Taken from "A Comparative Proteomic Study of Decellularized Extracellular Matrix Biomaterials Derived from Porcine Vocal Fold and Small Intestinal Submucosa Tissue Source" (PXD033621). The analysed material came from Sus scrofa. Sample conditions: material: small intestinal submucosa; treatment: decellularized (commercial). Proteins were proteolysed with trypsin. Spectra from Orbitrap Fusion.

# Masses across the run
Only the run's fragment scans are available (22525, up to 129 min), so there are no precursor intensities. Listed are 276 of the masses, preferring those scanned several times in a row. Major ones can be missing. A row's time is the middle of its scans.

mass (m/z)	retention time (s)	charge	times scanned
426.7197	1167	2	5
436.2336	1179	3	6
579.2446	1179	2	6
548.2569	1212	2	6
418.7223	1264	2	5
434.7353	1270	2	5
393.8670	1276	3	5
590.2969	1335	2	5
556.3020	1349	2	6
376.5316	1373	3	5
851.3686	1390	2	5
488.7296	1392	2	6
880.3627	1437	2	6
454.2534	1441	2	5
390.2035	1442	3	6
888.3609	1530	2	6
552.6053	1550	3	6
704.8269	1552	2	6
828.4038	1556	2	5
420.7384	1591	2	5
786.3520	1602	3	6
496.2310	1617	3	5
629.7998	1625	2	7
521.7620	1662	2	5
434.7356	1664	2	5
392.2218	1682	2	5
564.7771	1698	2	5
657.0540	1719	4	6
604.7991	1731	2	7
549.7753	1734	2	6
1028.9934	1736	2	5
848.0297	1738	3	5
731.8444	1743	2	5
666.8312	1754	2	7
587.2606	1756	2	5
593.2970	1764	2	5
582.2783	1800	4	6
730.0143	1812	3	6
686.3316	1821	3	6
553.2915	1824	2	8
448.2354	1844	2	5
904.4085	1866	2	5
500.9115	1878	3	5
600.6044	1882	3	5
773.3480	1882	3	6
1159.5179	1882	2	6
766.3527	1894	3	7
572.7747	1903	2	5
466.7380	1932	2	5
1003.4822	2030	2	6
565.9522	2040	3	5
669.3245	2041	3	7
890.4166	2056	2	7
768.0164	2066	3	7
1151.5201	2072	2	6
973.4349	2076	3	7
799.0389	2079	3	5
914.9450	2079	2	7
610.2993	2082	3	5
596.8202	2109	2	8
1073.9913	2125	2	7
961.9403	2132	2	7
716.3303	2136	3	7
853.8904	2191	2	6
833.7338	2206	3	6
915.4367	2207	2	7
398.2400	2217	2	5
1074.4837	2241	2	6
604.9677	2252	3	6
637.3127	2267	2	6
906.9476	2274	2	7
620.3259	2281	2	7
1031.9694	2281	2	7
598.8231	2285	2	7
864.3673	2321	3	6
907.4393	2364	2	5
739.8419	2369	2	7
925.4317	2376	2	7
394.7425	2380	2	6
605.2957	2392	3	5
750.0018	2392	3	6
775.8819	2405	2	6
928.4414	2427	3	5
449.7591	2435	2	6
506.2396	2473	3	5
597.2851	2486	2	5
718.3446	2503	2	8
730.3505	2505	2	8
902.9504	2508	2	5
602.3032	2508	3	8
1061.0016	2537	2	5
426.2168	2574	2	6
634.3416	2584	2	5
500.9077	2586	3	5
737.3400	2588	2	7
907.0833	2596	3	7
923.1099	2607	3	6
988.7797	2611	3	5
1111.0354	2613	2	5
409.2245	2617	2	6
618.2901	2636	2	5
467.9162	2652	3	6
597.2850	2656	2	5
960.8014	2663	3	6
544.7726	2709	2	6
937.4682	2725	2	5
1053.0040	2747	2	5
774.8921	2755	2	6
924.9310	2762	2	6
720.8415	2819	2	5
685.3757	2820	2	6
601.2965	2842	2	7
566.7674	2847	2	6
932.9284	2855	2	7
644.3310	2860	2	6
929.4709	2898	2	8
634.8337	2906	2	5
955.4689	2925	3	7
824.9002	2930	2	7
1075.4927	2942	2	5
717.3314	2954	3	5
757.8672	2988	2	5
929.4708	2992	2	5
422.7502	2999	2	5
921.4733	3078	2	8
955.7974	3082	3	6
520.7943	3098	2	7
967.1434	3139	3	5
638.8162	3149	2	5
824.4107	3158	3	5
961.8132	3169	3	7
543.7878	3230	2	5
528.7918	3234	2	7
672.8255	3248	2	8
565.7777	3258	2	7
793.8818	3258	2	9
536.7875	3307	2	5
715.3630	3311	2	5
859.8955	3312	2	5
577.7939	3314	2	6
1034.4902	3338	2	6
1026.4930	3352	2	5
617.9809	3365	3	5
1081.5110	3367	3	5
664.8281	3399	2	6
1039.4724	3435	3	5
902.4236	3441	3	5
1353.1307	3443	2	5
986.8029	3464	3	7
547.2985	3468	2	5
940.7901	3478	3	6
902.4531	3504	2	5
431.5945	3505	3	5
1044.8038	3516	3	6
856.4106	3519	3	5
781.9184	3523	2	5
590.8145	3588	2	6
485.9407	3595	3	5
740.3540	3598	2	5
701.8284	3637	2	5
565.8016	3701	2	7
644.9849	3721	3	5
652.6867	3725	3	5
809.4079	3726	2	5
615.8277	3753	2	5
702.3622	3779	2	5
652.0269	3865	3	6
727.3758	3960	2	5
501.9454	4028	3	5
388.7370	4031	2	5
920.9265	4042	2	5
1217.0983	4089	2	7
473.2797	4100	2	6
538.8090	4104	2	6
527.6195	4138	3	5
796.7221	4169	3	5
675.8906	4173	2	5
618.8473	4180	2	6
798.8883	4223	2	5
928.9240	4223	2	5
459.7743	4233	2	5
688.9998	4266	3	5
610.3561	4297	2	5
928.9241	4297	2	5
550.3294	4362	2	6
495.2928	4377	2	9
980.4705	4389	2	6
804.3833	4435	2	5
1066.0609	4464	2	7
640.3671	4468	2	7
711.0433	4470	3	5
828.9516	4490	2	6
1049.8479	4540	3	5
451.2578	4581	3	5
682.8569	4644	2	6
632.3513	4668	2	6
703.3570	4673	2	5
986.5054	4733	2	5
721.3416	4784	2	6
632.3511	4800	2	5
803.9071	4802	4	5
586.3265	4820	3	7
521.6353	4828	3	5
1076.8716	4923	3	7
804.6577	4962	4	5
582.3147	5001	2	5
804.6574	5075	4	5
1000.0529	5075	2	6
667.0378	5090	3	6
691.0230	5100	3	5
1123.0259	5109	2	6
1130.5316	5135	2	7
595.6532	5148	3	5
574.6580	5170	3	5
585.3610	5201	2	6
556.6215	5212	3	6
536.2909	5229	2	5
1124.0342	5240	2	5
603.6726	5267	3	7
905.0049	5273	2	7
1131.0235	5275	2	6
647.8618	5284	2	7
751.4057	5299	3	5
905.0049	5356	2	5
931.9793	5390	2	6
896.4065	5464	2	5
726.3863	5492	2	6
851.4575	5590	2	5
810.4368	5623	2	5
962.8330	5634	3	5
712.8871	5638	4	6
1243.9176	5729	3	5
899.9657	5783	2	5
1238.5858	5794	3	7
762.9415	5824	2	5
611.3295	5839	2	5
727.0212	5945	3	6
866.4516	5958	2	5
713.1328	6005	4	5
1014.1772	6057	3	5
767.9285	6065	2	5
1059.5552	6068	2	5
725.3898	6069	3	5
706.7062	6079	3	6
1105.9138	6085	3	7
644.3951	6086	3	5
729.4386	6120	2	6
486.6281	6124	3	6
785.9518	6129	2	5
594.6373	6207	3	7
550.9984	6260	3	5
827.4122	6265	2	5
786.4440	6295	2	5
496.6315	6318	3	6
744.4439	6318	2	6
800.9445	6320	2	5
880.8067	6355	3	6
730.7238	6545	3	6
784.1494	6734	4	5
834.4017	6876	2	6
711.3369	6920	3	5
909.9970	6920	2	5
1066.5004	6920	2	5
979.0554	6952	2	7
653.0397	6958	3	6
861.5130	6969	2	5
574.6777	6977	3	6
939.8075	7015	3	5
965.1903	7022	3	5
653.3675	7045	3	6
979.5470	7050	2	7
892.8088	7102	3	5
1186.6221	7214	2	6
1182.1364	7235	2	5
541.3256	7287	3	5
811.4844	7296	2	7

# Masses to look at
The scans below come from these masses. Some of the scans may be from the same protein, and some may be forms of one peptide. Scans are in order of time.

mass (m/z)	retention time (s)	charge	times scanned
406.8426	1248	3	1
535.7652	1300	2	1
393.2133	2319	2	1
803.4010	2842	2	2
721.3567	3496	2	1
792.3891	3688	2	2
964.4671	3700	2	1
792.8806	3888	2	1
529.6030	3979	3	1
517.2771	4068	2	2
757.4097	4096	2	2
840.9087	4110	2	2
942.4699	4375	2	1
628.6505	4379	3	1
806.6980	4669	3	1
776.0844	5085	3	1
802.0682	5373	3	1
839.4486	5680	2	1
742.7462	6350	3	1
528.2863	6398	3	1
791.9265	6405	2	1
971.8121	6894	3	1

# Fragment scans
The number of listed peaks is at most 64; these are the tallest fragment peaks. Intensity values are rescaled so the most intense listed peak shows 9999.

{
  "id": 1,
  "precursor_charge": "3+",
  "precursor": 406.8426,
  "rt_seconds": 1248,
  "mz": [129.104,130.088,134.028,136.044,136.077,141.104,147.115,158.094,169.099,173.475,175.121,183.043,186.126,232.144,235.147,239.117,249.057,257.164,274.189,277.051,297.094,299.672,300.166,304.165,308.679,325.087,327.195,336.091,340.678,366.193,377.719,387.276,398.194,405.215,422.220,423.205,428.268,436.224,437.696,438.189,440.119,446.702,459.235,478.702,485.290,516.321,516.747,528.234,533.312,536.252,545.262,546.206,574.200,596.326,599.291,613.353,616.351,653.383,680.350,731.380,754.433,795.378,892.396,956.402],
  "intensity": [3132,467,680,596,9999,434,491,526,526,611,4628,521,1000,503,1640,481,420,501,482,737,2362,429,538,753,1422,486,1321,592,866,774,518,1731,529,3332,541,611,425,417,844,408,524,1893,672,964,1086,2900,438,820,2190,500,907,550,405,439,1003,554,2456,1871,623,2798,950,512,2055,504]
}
Peptide: VYC[Carboxymethyl]DM[Oxidation]KTER
Conf.: 0.99
Labelled peaks:
  136.08 Y immonium
  158.09 y1-NH3
  175.12 y1
  235.15 a2
  304.17 y2
  308.68 y5-CH4SO++
  340.68 y5++
  366.19 y6-CH4SO++
  398.19 y6++
  405.22 y3
  440.12 int. YC[Carboxymethyl]D
  446.70 y7-CH4SO++
  478.70 y7++
  533.31 y4
  616.35 y5-CH4SO
  680.35 y5
  731.38 y6-CH4SO
  795.38 y6
  892.40 y7-CH4SO
  956.40 y7

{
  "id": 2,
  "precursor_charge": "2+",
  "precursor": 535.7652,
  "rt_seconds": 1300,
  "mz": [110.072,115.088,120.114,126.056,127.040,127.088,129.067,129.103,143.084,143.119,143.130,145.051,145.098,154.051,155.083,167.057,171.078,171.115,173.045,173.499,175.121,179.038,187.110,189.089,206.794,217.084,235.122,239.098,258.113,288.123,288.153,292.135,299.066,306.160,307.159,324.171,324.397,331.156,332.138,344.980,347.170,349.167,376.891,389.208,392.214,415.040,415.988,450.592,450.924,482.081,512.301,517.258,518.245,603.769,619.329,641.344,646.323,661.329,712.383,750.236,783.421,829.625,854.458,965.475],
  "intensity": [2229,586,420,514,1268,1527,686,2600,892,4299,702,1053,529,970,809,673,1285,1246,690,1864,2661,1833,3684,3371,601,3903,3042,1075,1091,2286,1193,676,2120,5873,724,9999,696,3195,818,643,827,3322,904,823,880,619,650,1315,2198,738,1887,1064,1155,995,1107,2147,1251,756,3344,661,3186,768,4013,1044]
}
Peptide: SEAAAESHLR
Conf.: 0.99
Labelled peaks:
  110.07 H immonium
  175.12 y1
  189.09 a2
  217.08 b2
  288.12 b3
  392.21 y7++
  512.30 y4
  641.34 y5
  712.38 y6
  783.42 y7
  854.46 y8

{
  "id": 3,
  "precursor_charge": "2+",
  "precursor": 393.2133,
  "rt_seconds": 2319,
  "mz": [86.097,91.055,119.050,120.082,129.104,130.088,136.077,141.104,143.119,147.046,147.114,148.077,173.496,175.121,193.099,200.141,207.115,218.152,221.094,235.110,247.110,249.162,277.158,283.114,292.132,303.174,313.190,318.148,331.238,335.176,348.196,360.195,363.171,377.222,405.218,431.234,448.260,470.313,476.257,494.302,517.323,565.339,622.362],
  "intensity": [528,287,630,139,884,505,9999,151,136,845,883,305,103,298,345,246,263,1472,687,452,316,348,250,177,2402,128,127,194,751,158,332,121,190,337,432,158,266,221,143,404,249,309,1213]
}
Peptide: YGAYLAK
Conf.: 0.99
Labelled peaks:
  86.10 L/I immonium
  129.10 y1-H2O
  130.09 y1-NH3
  136.08 Y immonium
  147.11 y1
  193.10 a2
  200.14 y2-H2O
  207.12 int. AY-CO
  218.15 y2
  221.09 b2
  235.11 int. AY
  249.16 int. YL-CO
  277.16 int. YL
  292.13 b3
  303.17 y6-NH3++
  331.24 y3
  348.20 int. AYL
  405.22 int. GAYL
  494.30 y4
  565.34 y5
  622.36 y6

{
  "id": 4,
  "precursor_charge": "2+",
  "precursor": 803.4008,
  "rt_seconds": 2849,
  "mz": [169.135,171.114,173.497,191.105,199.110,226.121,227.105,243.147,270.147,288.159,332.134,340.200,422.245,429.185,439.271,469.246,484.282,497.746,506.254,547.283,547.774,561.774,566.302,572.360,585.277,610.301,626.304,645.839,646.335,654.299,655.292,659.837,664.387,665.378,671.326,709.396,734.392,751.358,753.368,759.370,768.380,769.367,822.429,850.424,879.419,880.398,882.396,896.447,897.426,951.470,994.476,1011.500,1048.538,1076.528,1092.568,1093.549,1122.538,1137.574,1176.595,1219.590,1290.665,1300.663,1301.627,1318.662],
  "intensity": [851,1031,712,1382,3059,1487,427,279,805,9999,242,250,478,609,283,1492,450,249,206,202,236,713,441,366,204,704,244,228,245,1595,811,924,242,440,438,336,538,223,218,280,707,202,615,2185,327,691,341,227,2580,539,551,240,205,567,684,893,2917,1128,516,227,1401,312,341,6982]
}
Peptide: GGKPEPPAM[Dioxidation]PQPVPTA
Conf.: 0.90
Labelled peaks:
  171.11 int. PT-CO
  191.11 y2
  199.11 int. PT
  226.12 b3-NH3
  227.11 int. PE
  243.15 b3
  270.15 y3-H2O
  288.16 y3
  332.13 int. PAM[Dioxidation]
  340.20 b4
  422.25 int. PQPV
  429.19 int. PPAM[Dioxidation]
  469.25 b5
  484.28 y5
  497.75 b10++
  561.77 b11++
  566.30 b6
  610.30 b12++
  654.30 int. PPAM[Dioxidation]PQ
  659.84 b13++
  709.40 y7
  734.39 b8
  879.42 b9-H2O
  880.40 b9-NH3
  897.43 b9
  994.48 b10
  1122.54 b11
  1137.57 y11
  1219.59 b12
  1290.67 a13
  1300.66 b13-H2O
  1301.63 b13-NH3
  1318.66 b13

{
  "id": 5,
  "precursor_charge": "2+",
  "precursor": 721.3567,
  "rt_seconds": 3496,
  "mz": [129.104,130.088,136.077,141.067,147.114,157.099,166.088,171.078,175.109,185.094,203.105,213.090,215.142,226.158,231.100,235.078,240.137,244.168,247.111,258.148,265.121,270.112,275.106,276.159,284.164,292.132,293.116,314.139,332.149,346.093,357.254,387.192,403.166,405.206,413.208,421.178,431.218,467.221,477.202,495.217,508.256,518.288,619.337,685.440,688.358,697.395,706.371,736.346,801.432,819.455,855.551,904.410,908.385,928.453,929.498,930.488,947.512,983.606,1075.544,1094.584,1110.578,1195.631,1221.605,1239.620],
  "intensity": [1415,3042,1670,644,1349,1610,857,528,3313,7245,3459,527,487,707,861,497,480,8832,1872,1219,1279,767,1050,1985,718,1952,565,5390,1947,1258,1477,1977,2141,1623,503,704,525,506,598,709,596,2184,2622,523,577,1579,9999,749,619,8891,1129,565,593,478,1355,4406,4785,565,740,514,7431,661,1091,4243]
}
Peptide: TTEYQLSTLEEK
Conf.: 0.99
Labelled peaks:
  129.10 y1-H2O
  130.09 y1-NH3
  136.08 Y immonium
  147.11 y1
  175.11 a2
  185.09 b2-H2O
  203.11 b2
  213.09 int. TE-H2O
  215.14 int. TL
  231.10 int. TE
  258.15 y2-H2O
  265.12 int. EY-CO
  275.11 int. EY-H2O
  276.16 y2
  292.13 int. YQ
  293.12 int. EY
  314.14 b3-H2O
  332.15 b3
  387.19 y3-H2O
  403.17 int. EYQ-H2O
  405.21 y3
  421.18 int. EYQ
  431.22 int. STLE
  467.22 a4
  477.20 b4-H2O
  495.22 b4
  518.29 y4
  619.34 y5
  688.36 y6-H2O
  706.37 y6
  819.46 y7
  929.50 y8-H2O
  930.49 y8-NH3
  947.51 y8
  1110.58 y9
  1221.61 y10-H2O
  1239.62 y10

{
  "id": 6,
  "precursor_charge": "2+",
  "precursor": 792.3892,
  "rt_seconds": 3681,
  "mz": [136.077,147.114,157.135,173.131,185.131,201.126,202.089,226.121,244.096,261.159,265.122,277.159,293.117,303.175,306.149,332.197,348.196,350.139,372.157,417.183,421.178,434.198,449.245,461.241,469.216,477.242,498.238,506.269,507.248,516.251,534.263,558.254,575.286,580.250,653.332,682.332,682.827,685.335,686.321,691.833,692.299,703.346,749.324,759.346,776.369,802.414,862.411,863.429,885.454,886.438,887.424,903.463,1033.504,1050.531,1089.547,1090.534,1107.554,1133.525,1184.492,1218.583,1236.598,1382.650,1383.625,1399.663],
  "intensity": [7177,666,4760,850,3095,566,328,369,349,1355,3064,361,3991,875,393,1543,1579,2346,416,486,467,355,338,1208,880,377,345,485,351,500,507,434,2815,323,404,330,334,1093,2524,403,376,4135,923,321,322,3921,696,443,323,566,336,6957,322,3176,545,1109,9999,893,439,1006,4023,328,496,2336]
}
Peptide: AIYEGFTVQNEANK
Conf.: 0.99
Labelled peaks:
  136.08 Y immonium
  147.11 y1
  157.14 a2
  173.13 int. TV-CO
  185.13 b2
  201.13 int. TV
  244.10 int. NE
  261.16 y2
  265.12 int. YE-CO
  277.16 int. IY
  293.12 int. YE
  306.15 int. GFT
  332.20 y3
  348.20 b3
  350.14 int. YEG
  372.16 int. QNE
  449.25 a4
  461.24 y4
  477.24 b4
  506.27 a5
  516.25 b5-H2O
  534.26 b5
  558.25 y5-NH3
  575.29 y5
  685.34 y6-H2O
  686.32 y6-NH3
  703.35 y6
  802.41 y7
  885.45 y8-H2O
  886.44 y8-NH3
  903.46 y8
  1033.50 y9-NH3
  1050.53 y9
  1089.55 y10-H2O
  1090.53 y10-NH3
  1107.55 y10
  1218.58 y11-H2O
  1236.60 y11
  1382.65 y12-NH3
  1399.66 y12

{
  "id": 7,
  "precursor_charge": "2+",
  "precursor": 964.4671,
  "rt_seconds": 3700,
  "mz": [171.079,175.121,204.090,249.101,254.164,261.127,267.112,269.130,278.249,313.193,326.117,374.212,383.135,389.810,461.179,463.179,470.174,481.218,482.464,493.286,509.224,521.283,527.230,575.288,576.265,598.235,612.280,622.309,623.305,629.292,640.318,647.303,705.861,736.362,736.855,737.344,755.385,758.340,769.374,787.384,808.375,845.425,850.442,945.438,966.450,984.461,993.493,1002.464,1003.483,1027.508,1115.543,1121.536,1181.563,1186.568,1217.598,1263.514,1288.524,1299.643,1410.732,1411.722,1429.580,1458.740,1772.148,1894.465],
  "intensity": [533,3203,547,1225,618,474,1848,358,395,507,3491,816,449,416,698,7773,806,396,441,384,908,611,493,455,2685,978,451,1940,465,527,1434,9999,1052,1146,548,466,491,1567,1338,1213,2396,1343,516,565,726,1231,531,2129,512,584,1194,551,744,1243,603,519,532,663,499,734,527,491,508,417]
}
Peptide: VNTEGGAIALGHPLGASGC[Trioxidation]R
Conf.: 0.90
Labelled peaks:
  175.12 y1
  313.19 int. GAIA
  326.12 y2
  383.14 y3
  470.17 y4
  598.24 y6
  612.28 b7-NH3
  629.29 b7
  705.86 y15-NH3++
  808.38 y8
  945.44 y9
  984.46 y10-H2O
  1002.46 y10
  1115.54 y11
  1186.57 y12
  1299.64 y13

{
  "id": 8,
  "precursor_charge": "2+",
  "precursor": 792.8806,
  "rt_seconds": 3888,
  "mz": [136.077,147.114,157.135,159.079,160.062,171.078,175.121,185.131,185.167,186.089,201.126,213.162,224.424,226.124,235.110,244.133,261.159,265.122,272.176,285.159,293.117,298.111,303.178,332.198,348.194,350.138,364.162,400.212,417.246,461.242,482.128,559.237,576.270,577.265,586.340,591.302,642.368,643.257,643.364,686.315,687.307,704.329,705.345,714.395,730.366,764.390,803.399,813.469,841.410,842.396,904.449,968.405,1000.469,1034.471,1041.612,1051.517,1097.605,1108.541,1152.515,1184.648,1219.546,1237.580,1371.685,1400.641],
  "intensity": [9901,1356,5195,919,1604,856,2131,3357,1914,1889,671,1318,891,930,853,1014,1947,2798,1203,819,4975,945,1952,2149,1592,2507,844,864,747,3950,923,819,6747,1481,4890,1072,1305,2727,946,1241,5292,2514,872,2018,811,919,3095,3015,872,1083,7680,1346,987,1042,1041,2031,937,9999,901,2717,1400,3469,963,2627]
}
Relative to scan 6, the neutral mass is about 0.98 Da heavier. Recurring here: scan 6's b2, b3, y1, y2, y3 and y4. Moved by the same mass: scan 6's y5 to 576.27, y6 to 704.33, y7 to 803.40, y8 to 904.45, y9 to 1051.52.
Peptide: AIYEGFTVQN[Deamidated]EANK
Conf.: 0.99
Labelled peaks:
  136.08 Y immonium
  147.11 y1
  157.14 a2
  185.13 b2
  186.09 int. AN
  201.13 int. TV
  244.13 y2-NH3
  261.16 y2
  265.12 int. YE-CO
  293.12 int. YE
  332.20 y3
  348.19 b3
  350.14 int. YEG
  461.24 y4
  559.24 y5-NH3
  576.27 y5
  686.32 y6-H2O
  687.31 y6-NH3
  704.33 y6
  803.40 y7
  904.45 y8
  1051.52 y9
  1108.54 y10
  1237.58 y11
  1400.64 y12

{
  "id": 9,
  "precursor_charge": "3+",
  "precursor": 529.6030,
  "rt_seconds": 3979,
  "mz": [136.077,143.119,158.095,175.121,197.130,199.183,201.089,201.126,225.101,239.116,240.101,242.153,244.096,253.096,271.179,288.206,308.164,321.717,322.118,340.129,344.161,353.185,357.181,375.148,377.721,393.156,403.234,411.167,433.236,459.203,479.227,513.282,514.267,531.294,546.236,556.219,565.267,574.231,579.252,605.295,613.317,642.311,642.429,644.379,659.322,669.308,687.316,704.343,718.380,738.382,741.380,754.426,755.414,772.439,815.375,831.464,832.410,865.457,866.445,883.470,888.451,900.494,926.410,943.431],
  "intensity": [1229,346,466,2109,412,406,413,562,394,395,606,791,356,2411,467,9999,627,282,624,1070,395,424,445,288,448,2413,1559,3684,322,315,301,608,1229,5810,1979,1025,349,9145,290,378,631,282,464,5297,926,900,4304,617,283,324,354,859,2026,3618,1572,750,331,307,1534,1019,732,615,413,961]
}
Peptide: DHSAYLQQIQDLR
Conf.: 0.99
Labelled peaks:
  136.08 Y immonium
  158.10 y1-NH3
  175.12 y1
  225.10 a2
  242.15 int. LQ
  244.10 int. QD
  253.10 b2
  271.18 y2-NH3
  288.21 y2
  322.12 b3-H2O
  340.13 b3
  344.16 b6++
  357.18 int. IQD
  377.72 y6-H2O++
  393.16 b4-H2O
  403.23 y3
  411.17 b4
  459.20 int. HSAY
  513.28 y4-H2O
  514.27 y4-NH3
  531.29 y4
  546.24 a5
  556.22 b5-H2O
  574.23 b5
  644.38 y5
  659.32 a6
  669.31 b6-H2O
  687.32 b6
  754.43 y6-H2O
  755.41 y6-NH3
  772.44 y6
  815.38 b7
  883.47 y7-NH3
  900.49 y7
  926.41 b8-NH3
  943.43 b8

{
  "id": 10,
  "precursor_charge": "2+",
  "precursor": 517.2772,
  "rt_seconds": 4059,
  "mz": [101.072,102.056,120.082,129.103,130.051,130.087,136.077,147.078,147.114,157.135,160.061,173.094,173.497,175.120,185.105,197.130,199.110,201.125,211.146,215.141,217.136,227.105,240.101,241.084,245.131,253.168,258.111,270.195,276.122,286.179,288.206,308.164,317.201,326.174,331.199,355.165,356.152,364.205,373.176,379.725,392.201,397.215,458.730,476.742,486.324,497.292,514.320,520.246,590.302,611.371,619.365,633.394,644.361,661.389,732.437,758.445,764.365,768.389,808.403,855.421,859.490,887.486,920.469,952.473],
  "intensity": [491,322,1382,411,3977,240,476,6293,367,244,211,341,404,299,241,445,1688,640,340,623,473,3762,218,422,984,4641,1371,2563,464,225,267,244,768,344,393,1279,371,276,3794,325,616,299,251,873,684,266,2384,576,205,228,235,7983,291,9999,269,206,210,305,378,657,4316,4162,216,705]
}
Peptide: IRPFFPEQ
Conf.: 0.99
Labelled peaks:
  101.07 Q immonium
  102.06 E immonium
  120.08 F immonium
  130.05 y1-NH3
  147.08 y1
  199.11 int. PE-CO
  217.14 int. PF-CO
  227.11 int. PE
  245.13 int. PF
  253.17 b2-NH3
  258.11 y2-H2O
  270.20 b2
  276.12 y2
  331.20 b5++
  355.17 y3-H2O
  356.15 y3-NH3
  373.18 y3
  379.73 b6++
  392.20 int. PFF
  486.32 a4
  497.29 b4-NH3
  514.32 b4
  520.25 y4
  633.39 a5
  644.36 b5-NH3
  661.39 b5
  758.45 b6
  764.37 y6
  859.49 a7
  887.49 b7
  920.47 y7

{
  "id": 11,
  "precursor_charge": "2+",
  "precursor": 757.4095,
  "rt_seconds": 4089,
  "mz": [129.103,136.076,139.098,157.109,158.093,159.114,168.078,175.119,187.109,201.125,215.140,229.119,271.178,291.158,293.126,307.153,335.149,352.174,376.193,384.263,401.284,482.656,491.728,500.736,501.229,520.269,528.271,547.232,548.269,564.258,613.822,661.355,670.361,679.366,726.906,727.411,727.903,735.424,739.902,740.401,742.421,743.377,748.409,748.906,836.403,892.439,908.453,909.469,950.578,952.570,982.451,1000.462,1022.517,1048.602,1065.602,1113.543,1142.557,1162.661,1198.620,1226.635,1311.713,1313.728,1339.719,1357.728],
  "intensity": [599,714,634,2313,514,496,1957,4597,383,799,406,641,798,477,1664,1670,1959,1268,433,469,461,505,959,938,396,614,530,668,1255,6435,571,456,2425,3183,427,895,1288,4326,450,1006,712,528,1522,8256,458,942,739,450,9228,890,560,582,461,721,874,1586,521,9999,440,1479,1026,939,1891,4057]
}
Peptide: unknown

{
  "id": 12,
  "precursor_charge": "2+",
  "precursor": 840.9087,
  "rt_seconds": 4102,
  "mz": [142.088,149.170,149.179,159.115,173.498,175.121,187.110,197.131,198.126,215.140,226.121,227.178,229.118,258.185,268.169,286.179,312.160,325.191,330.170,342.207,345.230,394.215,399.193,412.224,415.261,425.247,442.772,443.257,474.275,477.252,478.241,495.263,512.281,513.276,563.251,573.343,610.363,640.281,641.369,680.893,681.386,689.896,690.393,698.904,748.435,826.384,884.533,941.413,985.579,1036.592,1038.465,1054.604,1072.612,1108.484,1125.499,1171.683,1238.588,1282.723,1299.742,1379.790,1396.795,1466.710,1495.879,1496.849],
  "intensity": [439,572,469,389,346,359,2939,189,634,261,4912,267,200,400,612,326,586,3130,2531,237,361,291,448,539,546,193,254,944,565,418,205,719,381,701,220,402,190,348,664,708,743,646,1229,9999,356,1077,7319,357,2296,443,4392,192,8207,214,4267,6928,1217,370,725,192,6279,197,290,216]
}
Peptide: ITDLLSPDSVNSM[Dioxidation]TR
Conf.: 0.85
Labelled peaks:
  175.12 y1
  197.13 b2-H2O
  215.14 b2
  312.16 b3-H2O
  330.17 b3
  415.26 a4
  425.25 b4-H2O
  443.26 b4
  563.25 y10++
  640.28 y5
  826.38 y7
  941.41 y8
  1038.47 y9
  1125.50 y10
  1238.59 y11
  1466.71 y13

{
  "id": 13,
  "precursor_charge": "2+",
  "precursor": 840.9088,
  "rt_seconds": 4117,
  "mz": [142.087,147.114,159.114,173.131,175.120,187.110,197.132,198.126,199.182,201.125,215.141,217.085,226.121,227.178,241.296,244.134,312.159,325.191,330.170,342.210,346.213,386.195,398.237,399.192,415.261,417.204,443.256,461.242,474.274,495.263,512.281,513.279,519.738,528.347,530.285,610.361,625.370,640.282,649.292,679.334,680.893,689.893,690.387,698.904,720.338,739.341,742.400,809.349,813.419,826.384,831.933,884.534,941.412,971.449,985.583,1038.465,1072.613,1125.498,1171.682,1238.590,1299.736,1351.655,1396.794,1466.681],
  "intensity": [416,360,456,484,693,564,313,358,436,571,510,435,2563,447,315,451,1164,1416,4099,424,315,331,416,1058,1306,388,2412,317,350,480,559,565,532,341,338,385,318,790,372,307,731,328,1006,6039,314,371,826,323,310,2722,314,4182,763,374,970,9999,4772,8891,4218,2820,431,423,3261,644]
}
Same precursor as scan 12 and at about the same time. Shared peaks include scan 12's y1, y5, y7, y8, y9, y10, y11 and y13.
Peptide: ITDLLSPDSVNSM[Dioxidation]TR
Conf.: 0.85
Labelled peaks:
  159.11 int. SV-CO
  173.13 int. LS-CO
  175.12 y1
  187.11 int. SV
  197.13 b2-H2O
  199.18 int. LL-CO
  201.13 int. LS
  215.14 b2
  217.09 int. TD
  227.18 int. LL
  312.16 b3-H2O
  330.17 b3
  399.19 int. PDSV
  415.26 a4
  443.26 b4
  519.74 y9++
  625.37 b6-H2O
  640.28 y5
  739.34 y6
  809.35 y7-NH3
  826.38 y7
  941.41 y8
  1038.47 y9
  1125.50 y10
  1238.59 y11
  1351.66 y12
  1466.68 y13

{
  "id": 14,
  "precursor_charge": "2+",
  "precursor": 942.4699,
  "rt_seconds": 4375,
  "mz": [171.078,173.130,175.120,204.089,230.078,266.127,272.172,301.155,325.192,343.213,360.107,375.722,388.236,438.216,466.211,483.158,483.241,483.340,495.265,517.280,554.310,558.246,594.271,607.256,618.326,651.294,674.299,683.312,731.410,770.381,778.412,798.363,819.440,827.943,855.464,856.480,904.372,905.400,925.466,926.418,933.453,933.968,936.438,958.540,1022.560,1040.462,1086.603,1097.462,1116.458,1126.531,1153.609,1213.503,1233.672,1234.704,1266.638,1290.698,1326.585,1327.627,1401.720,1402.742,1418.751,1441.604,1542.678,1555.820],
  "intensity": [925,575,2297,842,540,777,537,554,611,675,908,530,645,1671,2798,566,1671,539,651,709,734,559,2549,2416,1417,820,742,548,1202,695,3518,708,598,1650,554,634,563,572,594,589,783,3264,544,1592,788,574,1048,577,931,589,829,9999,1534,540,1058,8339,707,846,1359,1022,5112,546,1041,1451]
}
Peptide: GGDVHQGFQNLLTEVNR
Conf.: 0.99
Labelled peaks:
  175.12 y1
  230.08 b3
  266.13 int. HQ
  388.24 y3
  438.22 a5
  466.21 b5
  517.28 y4
  594.27 b6
  618.33 y5
  651.29 b7
  731.41 y6
  778.41 y13++
  798.36 b8
  819.44 y14-NH3++
  827.94 y14++
  926.42 b9
  933.97 precursor-NH3++
  958.54 y8
  1040.46 b10
  1086.60 y9
  1233.67 y10
  1266.64 b12
  1290.70 y11
  1401.72 y12-NH3
  1418.75 y12
  1555.82 y13

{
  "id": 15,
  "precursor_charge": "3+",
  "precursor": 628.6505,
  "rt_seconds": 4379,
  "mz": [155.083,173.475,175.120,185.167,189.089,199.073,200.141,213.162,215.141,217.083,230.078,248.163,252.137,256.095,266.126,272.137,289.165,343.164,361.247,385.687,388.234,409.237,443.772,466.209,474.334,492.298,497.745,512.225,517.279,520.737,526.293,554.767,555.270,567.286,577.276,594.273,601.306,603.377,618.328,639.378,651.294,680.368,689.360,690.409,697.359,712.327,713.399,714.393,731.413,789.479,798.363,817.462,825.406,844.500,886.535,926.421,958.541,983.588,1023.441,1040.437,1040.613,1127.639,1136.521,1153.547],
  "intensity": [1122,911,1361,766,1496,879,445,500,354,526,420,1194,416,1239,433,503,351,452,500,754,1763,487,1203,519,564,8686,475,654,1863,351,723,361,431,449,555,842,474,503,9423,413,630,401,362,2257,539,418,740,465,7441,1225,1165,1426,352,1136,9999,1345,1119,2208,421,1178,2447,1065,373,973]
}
The same neutral mass as scan 14, in a different charge state and at about the same time. The peaks in common include scan 14's b8, b9, y1, y3, y4, y5, y6 and y8.
Peptide: GGDVHQGFQNLLTEVNR
Conf.: 0.99
Labelled peaks:
  175.12 y1
  215.14 int. LT
  230.08 b3
  266.13 int. HQ
  272.14 y2-NH3
  289.17 y2
  343.16 int. EVN
  388.23 y3
  466.21 b5
  512.23 b10-NH3++
  517.28 y4
  520.74 b10++
  577.28 b11++
  594.27 b6
  601.31 y5-NH3
  618.33 y5
  651.29 b7
  713.40 y6-H2O
  731.41 y6
  798.36 b8
  844.50 y7
  926.42 b9
  958.54 y8
  1023.44 b10-NH3
  1136.52 b11-NH3
  1153.55 b11

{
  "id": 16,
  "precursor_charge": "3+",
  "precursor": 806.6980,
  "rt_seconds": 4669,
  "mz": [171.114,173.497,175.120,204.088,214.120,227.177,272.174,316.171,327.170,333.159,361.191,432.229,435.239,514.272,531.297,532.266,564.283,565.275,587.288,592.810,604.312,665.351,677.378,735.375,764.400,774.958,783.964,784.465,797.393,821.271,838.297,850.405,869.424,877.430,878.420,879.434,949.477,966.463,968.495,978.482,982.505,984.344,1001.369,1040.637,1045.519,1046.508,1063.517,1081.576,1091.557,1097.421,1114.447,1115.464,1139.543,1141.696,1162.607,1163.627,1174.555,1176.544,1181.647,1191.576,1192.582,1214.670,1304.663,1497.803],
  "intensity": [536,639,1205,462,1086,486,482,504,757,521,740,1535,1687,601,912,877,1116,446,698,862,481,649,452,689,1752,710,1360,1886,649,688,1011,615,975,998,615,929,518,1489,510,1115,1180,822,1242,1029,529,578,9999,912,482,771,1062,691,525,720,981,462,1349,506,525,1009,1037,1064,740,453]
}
Peptide: NGGETSEM[Dioxidation]YLIQPSDSIEPYR
Conf.: 0.75
Labelled peaks:
  175.12 y1
  227.18 int. LI
  435.24 y3
  532.27 y9++
  564.28 y4
  587.29 y10-H2O++
  764.40 y6
  821.27 b8-NH3
  838.30 b8
  879.43 y7
  966.46 y8
  984.34 b9-NH3
  1001.37 b9
  1063.52 y9
  1097.42 b10-NH3
  1114.45 b10
  1174.56 y10-NH3
  1191.58 y10
  1192.58 y10 13C
  1304.66 y11

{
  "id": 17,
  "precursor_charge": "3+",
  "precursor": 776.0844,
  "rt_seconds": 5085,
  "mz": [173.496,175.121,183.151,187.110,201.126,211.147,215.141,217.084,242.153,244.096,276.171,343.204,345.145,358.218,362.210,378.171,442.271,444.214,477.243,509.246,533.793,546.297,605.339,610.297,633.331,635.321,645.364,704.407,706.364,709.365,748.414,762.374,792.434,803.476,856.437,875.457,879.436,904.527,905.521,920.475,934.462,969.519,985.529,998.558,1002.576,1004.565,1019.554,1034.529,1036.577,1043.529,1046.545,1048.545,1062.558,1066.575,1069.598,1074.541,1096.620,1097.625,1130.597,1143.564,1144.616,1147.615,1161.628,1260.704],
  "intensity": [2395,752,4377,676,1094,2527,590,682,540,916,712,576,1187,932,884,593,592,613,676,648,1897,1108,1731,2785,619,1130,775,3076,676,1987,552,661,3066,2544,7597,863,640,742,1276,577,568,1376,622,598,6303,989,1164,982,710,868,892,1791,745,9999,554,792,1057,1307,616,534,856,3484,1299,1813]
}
Peptide: VKDVYVVTDQIPIFVTM[Oxidation]SQK
Conf.: 0.99
Labelled peaks:
  201.13 int. VT
  211.15 b2-NH3
  217.08 int. TD
  242.15 int. QI
  244.10 int. DQ
  343.20 b3
  345.15 int. TDQ
  358.22 int. PIF
  362.21 y3
  378.17 int. DVY
  442.27 b4
  444.21 int. VTDQ
  477.24 int. DVYV
  509.25 y4
  533.79 y9++
  546.30 y5-CH4SO
  605.34 b5
  610.30 y5
  645.36 y11-H2O++
  704.41 b6
  709.37 y6
  792.43 y7-CH4SO
  803.48 b7
  856.44 y7
  904.53 b8
  905.52 y8-CH4SO
  969.52 y8
  1002.58 y9-CH4SO
  1019.55 b9
  1066.58 y9
  1130.60 b10-NH3
  1147.62 b10
  1260.70 b11

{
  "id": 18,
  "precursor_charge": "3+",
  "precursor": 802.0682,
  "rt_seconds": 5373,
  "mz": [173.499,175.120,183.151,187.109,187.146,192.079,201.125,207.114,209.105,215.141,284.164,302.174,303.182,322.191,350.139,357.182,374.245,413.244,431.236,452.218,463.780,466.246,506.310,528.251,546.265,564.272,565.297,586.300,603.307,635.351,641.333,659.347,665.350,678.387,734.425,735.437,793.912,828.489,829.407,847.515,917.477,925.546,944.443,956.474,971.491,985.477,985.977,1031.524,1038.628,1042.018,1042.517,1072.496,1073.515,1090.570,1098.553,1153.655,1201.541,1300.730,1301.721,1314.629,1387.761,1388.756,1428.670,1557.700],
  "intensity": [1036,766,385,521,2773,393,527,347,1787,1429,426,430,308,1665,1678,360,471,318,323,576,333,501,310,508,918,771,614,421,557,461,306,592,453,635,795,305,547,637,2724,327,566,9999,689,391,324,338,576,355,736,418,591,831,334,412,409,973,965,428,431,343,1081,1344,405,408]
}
Peptide: AHLLAEVIENLEQDPEHYQR
Conf.: 0.99
Labelled peaks:
  175.12 y1
  209.11 b2
  303.18 y2
  322.19 b3
  357.18 int. IEN
  413.24 int. LAEV
  466.25 y3
  506.31 b5
  603.31 y4
  635.35 b6
  734.43 b7
  829.41 y6
  847.52 b8
  944.44 y7
  985.48 y16++
  985.98 y16++ 13C
  1042.02 y17++
  1042.52 b18-H2O++
  1072.50 y8
  1098.55 y18++
  1201.54 y9
  1314.63 y10
  1428.67 y11
  1557.70 y12
Likely interfering peptide: TISFDIPPQEILTK/2 at m/z 801.44, with b2 215.14, b3 302.17, b5 564.27, y7 828.49, y8 925.55, y9 1038.63, y10 1153.66, y11 1300.73, y12 1387.76

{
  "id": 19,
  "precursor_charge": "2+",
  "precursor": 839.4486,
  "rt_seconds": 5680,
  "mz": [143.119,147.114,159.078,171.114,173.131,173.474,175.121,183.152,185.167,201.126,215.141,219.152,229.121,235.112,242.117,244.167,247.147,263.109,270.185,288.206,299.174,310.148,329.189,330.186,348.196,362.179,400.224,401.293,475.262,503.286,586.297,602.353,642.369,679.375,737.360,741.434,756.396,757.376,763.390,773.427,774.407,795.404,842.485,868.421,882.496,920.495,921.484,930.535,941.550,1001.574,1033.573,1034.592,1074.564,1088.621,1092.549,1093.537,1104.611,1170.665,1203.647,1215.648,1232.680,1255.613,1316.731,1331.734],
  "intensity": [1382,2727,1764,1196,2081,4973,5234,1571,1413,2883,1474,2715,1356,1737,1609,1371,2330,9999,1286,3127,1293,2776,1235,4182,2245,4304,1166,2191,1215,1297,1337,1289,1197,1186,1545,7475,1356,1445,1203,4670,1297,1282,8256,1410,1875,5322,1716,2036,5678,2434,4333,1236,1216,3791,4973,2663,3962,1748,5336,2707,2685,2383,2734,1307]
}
Peptide: VM[Dioxidation]VLDFVTPTPLGTR
Conf.: 0.85
Labelled peaks:
  175.12 y1
  235.11 a2
  263.11 b2
  330.19 int. FVT-H2O
  348.20 int. FVT
  362.18 b3
  475.26 b4
  737.36 b6
  741.43 y7
  842.49 y8
  941.55 y9
  1088.62 y10
  1203.65 y11
  1316.73 y12

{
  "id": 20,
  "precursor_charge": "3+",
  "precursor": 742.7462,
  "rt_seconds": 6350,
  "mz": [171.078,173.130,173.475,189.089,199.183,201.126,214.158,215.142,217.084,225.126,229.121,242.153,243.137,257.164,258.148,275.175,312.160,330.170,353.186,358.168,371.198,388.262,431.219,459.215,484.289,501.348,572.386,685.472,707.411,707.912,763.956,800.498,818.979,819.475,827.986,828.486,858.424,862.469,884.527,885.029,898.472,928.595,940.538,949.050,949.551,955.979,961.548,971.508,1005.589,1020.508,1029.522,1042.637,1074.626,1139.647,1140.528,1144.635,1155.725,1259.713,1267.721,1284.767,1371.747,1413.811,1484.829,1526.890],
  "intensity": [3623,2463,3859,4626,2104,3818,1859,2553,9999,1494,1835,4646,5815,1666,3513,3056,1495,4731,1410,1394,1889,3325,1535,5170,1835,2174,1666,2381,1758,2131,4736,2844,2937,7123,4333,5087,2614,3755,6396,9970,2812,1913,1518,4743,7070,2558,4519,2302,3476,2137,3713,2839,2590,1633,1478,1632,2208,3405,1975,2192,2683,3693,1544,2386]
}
Peptide: TDLEIQIEELNKDLALLQK
Conf.: 0.99
Labelled peaks:
  189.09 a2
  201.13 int. DL-CO
  214.16 int. IQ-CO
  215.14 int. LE-CO
  217.08 b2
  225.13 int. LE-H2O
  229.12 int. DL
  242.15 int. IQ
  243.14 int. LE
  257.16 y2-H2O
  258.15 y2-NH3
  275.18 y2
  312.16 b3-H2O
  330.17 b3
  353.19 int. EIQ-H2O
  358.17 int. DLE
  371.20 int. EIQ
  388.26 y3
  431.22 a4
  459.22 b4
  501.35 y4
  572.39 y5
  685.47 y6
  707.41 y12++
  707.91 y12++ 13C
  763.96 y13++
  800.50 y7
  818.98 y14-H2O++
  819.48 y14-NH3++
  827.99 y14++
  828.49 y14++ 13C
  884.53 y15++
  885.03 y15++ 13C
  928.60 y8
  940.54 y16-NH3++
  949.05 y16++
  949.55 y16++ 13C
  1005.59 y17++
  1042.64 y9
  1155.73 y10
  1284.77 y11
  1413.81 y12
  1526.89 y13

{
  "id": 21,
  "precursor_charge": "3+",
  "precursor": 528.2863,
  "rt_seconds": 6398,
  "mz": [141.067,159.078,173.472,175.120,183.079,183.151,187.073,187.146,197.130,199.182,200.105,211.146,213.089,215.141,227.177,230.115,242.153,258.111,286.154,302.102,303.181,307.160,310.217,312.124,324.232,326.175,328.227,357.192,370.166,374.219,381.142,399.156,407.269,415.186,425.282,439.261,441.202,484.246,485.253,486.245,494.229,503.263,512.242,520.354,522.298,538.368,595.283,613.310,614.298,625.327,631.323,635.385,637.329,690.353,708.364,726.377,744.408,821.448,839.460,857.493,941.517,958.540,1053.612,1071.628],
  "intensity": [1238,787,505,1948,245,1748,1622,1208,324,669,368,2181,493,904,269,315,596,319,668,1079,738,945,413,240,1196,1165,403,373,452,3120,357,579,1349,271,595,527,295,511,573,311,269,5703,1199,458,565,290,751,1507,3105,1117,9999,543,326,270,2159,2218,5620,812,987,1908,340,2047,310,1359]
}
Peptide: ADDPLLTLLQEAQR
Conf.: 0.99
Labelled peaks:
  159.08 a2
  175.12 y1
  183.15 int. PL-CO
  187.07 b2
  187.15 int. LT-CO
  197.13 int. LT-H2O
  199.18 int. LL-CO
  200.11 int. AQ
  211.15 int. PL
  213.09 int. DP
  215.14 int. LT
  227.18 int. LL
  230.12 int. QE-CO
  242.15 int. LQ
  258.11 int. QE
  286.15 y2-NH3
  302.10 b3
  303.18 y2
  307.16 y5-H2O++
  310.22 int. LLT-H2O
  324.23 int. PLL
  326.18 int. DPL
  328.23 int. LLT
  357.19 y3-NH3
  374.22 y3
  381.14 b4-H2O
  399.16 b4
  425.28 int. PLLT
  439.26 int. DPLL
  441.20 int. DDPL
  484.25 a5
  485.25 y4-H2O
  494.23 b5-H2O
  503.26 y4
  512.24 b5
  538.37 int. PLLTL
  613.31 y5-H2O
  614.30 y5-NH3
  625.33 b6
  631.32 y5
  708.36 b7-H2O
  726.38 b7
  744.41 y6
  821.45 b8-H2O
  839.46 b8
  857.49 y7
  941.52 y8-NH3
  958.54 y8
  1053.61 y9-H2O
  1071.63 y9

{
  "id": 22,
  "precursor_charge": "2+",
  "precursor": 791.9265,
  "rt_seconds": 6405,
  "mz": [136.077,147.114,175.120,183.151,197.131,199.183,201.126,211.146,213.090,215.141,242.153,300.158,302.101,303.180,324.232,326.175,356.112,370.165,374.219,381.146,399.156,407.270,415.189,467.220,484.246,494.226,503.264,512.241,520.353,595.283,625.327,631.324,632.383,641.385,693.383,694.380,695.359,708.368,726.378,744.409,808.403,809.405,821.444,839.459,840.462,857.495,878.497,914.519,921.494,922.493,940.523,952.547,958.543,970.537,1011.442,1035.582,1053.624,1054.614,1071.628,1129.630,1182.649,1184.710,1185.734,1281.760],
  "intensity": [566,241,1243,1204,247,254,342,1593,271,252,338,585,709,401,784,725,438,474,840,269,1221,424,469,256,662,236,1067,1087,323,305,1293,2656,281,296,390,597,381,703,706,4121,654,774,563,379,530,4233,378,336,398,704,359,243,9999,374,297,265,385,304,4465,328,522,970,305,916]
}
The same neutral mass as scan 21, at another charge and at about the same time. The peaks in common include that scan's y2, y3, y4, y5, y6, y7, y8 and y9.
Peptide: ADDPLLTLLQEAQR
Conf.: 0.99
Labelled peaks:
  175.12 y1
  183.15 int. PL-CO
  197.13 int. LT-H2O
  211.15 int. PL
  213.09 int. DP
  215.14 int. LT
  242.15 int. LQ
  302.10 b3
  303.18 y2
  324.23 int. PLL
  326.18 int. DPL
  374.22 y3
  381.15 b4-H2O
  399.16 b4
  484.25 a5
  494.23 b5-H2O
  503.26 y4
  512.24 b5
  625.33 b6
  631.32 y5
  632.38 y11-H2O++
  641.39 y11++
  708.37 b7-H2O
  726.38 b7
  744.41 y6
  821.44 b8-H2O
  839.46 b8
  840.46 y7-NH3
  857.50 y7
  952.55 b9
  958.54 y8
  1053.62 y9-H2O
  1071.63 y9
  1184.71 y10
  1281.76 y11

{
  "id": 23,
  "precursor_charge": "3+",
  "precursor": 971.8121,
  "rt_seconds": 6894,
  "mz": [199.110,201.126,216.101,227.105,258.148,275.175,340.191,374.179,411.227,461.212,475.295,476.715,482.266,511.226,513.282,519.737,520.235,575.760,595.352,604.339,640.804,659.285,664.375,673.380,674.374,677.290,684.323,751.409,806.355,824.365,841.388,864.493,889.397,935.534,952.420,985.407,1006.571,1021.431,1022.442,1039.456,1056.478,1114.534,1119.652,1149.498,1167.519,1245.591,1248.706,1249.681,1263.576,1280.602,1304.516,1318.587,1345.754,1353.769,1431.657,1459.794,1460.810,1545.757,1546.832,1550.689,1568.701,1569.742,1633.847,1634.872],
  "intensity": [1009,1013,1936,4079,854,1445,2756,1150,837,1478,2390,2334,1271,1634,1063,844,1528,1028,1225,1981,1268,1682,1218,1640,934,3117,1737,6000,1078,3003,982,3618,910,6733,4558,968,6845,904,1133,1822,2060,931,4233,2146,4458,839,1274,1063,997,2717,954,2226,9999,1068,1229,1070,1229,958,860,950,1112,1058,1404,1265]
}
Peptide: SPLM[Dioxidation]SEFQSQISSNPELAAIFESIQK
Conf.: 0.80
Next best: PSLM[Dioxidation]SEFQSQISSNPELAAIFESIQK (0.05)
Labelled peaks, assuming the first:
  199.11 int. PE-CO
  201.13 int. IS
  216.10 int. QS
  227.11 int. PE
  258.15 y2-NH3
  275.18 y2
  340.19 int. PEL
  374.18 int. PLM[Dioxidation]
  411.23 int. PELA
  461.21 b4
  475.30 y4
  482.27 int. PELAA
  595.35 int. PELAAI
  604.34 y5
  659.29 b6-H2O
  664.38 y12-H2O++
  673.38 y12++
  677.29 b6
  751.41 y6
  806.36 b7-H2O
  824.37 b7
  864.49 y7
  935.53 y8
  952.42 b8
  1006.57 y9
  1039.46 b9
  1119.65 y10
  1149.50 b10-H2O
  1167.52 b10
  1248.71 y11
  1263.58 b11-NH3
  1280.60 b11
  1345.75 y12
  1459.79 y13
  1546.83 y14
  1550.69 b14-H2O
  1568.70 b14

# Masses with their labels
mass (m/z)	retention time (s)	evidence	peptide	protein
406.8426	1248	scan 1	VYC[Carboxymethyl]DM[Oxidation]KTER	Fibrinogen beta chain (A0A480TMT6)
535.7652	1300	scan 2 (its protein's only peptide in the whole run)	SEAAAESHLR	PDIA5 (rests on one peptide)
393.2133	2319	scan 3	YGAYLAK	KRT20 (or a close relative)
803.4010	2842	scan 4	GGKPEPPAM[Dioxidation]PQPVPTA	RPS3
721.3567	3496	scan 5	TTEYQLSTLEEK	KRT20 (or a close relative)
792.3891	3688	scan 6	AIYEGFTVQNEANK	Fibrinogen beta chain (A0A480TMT6)
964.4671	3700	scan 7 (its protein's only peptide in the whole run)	VNTEGGAIALGHPLGASGC[Trioxidation]R	Acetyl-CoA acetyltransferase, cytosolic (A0A8D1DKH8) (rests on one peptide)
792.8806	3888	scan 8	AIYEGFTVQN[Deamidated]EANK	Fibrinogen beta chain (A0A480TMT6)
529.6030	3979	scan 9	DHSAYLQQIQDLR	KRT20 (or a close relative)
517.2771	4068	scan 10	IRPFFPEQ	Fibrinogen beta chain (A0A480TMT6)
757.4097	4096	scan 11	unknown	-
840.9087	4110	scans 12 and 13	ITDLLSPDSVNSM[Dioxidation]TR	SERPINB6
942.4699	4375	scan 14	GGDVHQGFQNLLTEVNR	SERPINB6
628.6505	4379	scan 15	GGDVHQGFQNLLTEVNR	SERPINB6
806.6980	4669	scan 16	NGGETSEM[Dioxidation]YLIQPSDSIEPYR (uncertain)	Fibrinogen beta chain (A0A480TMT6), if the peptide is right
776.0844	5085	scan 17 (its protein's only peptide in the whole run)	VKDVYVVTDQIPIFVTM[Oxidation]SQK	GPNMB (rests on one peptide)
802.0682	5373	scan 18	AHLLAEVIENLEQDPEHYQR	DCPS
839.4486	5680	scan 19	VM[Dioxidation]VLDFVTPTPLGTR	Thioredoxin reductase 1, cytoplasmic (A0A8D0MNU5)
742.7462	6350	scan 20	TDLEIQIEELNKDLALLQK	KRT20 (or a close relative)
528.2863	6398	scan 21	ADDPLLTLLQEAQR	DCPS
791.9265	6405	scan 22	ADDPLLTLLQEAQR	DCPS
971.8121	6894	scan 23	SPLM[Dioxidation]SEFQSQISSNPELAAIFESIQK (uncertain)	Cullin-associated NEDD8-dissociated protein 1 isoform 1 (A0A480K0D5), if the peptide is right

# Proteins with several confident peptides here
- Scans 1, 6, 8 and 10: 3 peptides of Fibrinogen beta chain (A0A480TMT6). These scans cover residues 272-280, 358-371 and 488-495 of its 495 residues. Scan 16 may belong here too.
- Scans 3, 5, 9 and 20: 4 peptides of Keratin, type I cytoskeletal 20 (KRT20, A0A8D1MD92). These scans cover residues 122-134, 194-212, 354-360 and 414-425 of its 457 residues.
- Scans 12, 13, 14 and 15: 2 peptides of Serpin B6 (SERPINB6, A0A286ZRF3). These scans cover residues 90-106 and 171-185 of its 402 residues.
- Scans 18, 21 and 22: 2 peptides of m7GpppX diphosphatase (DCPS, Q8MIZ3). These scans cover residues 295-314 and 323-336 of its 337 residues.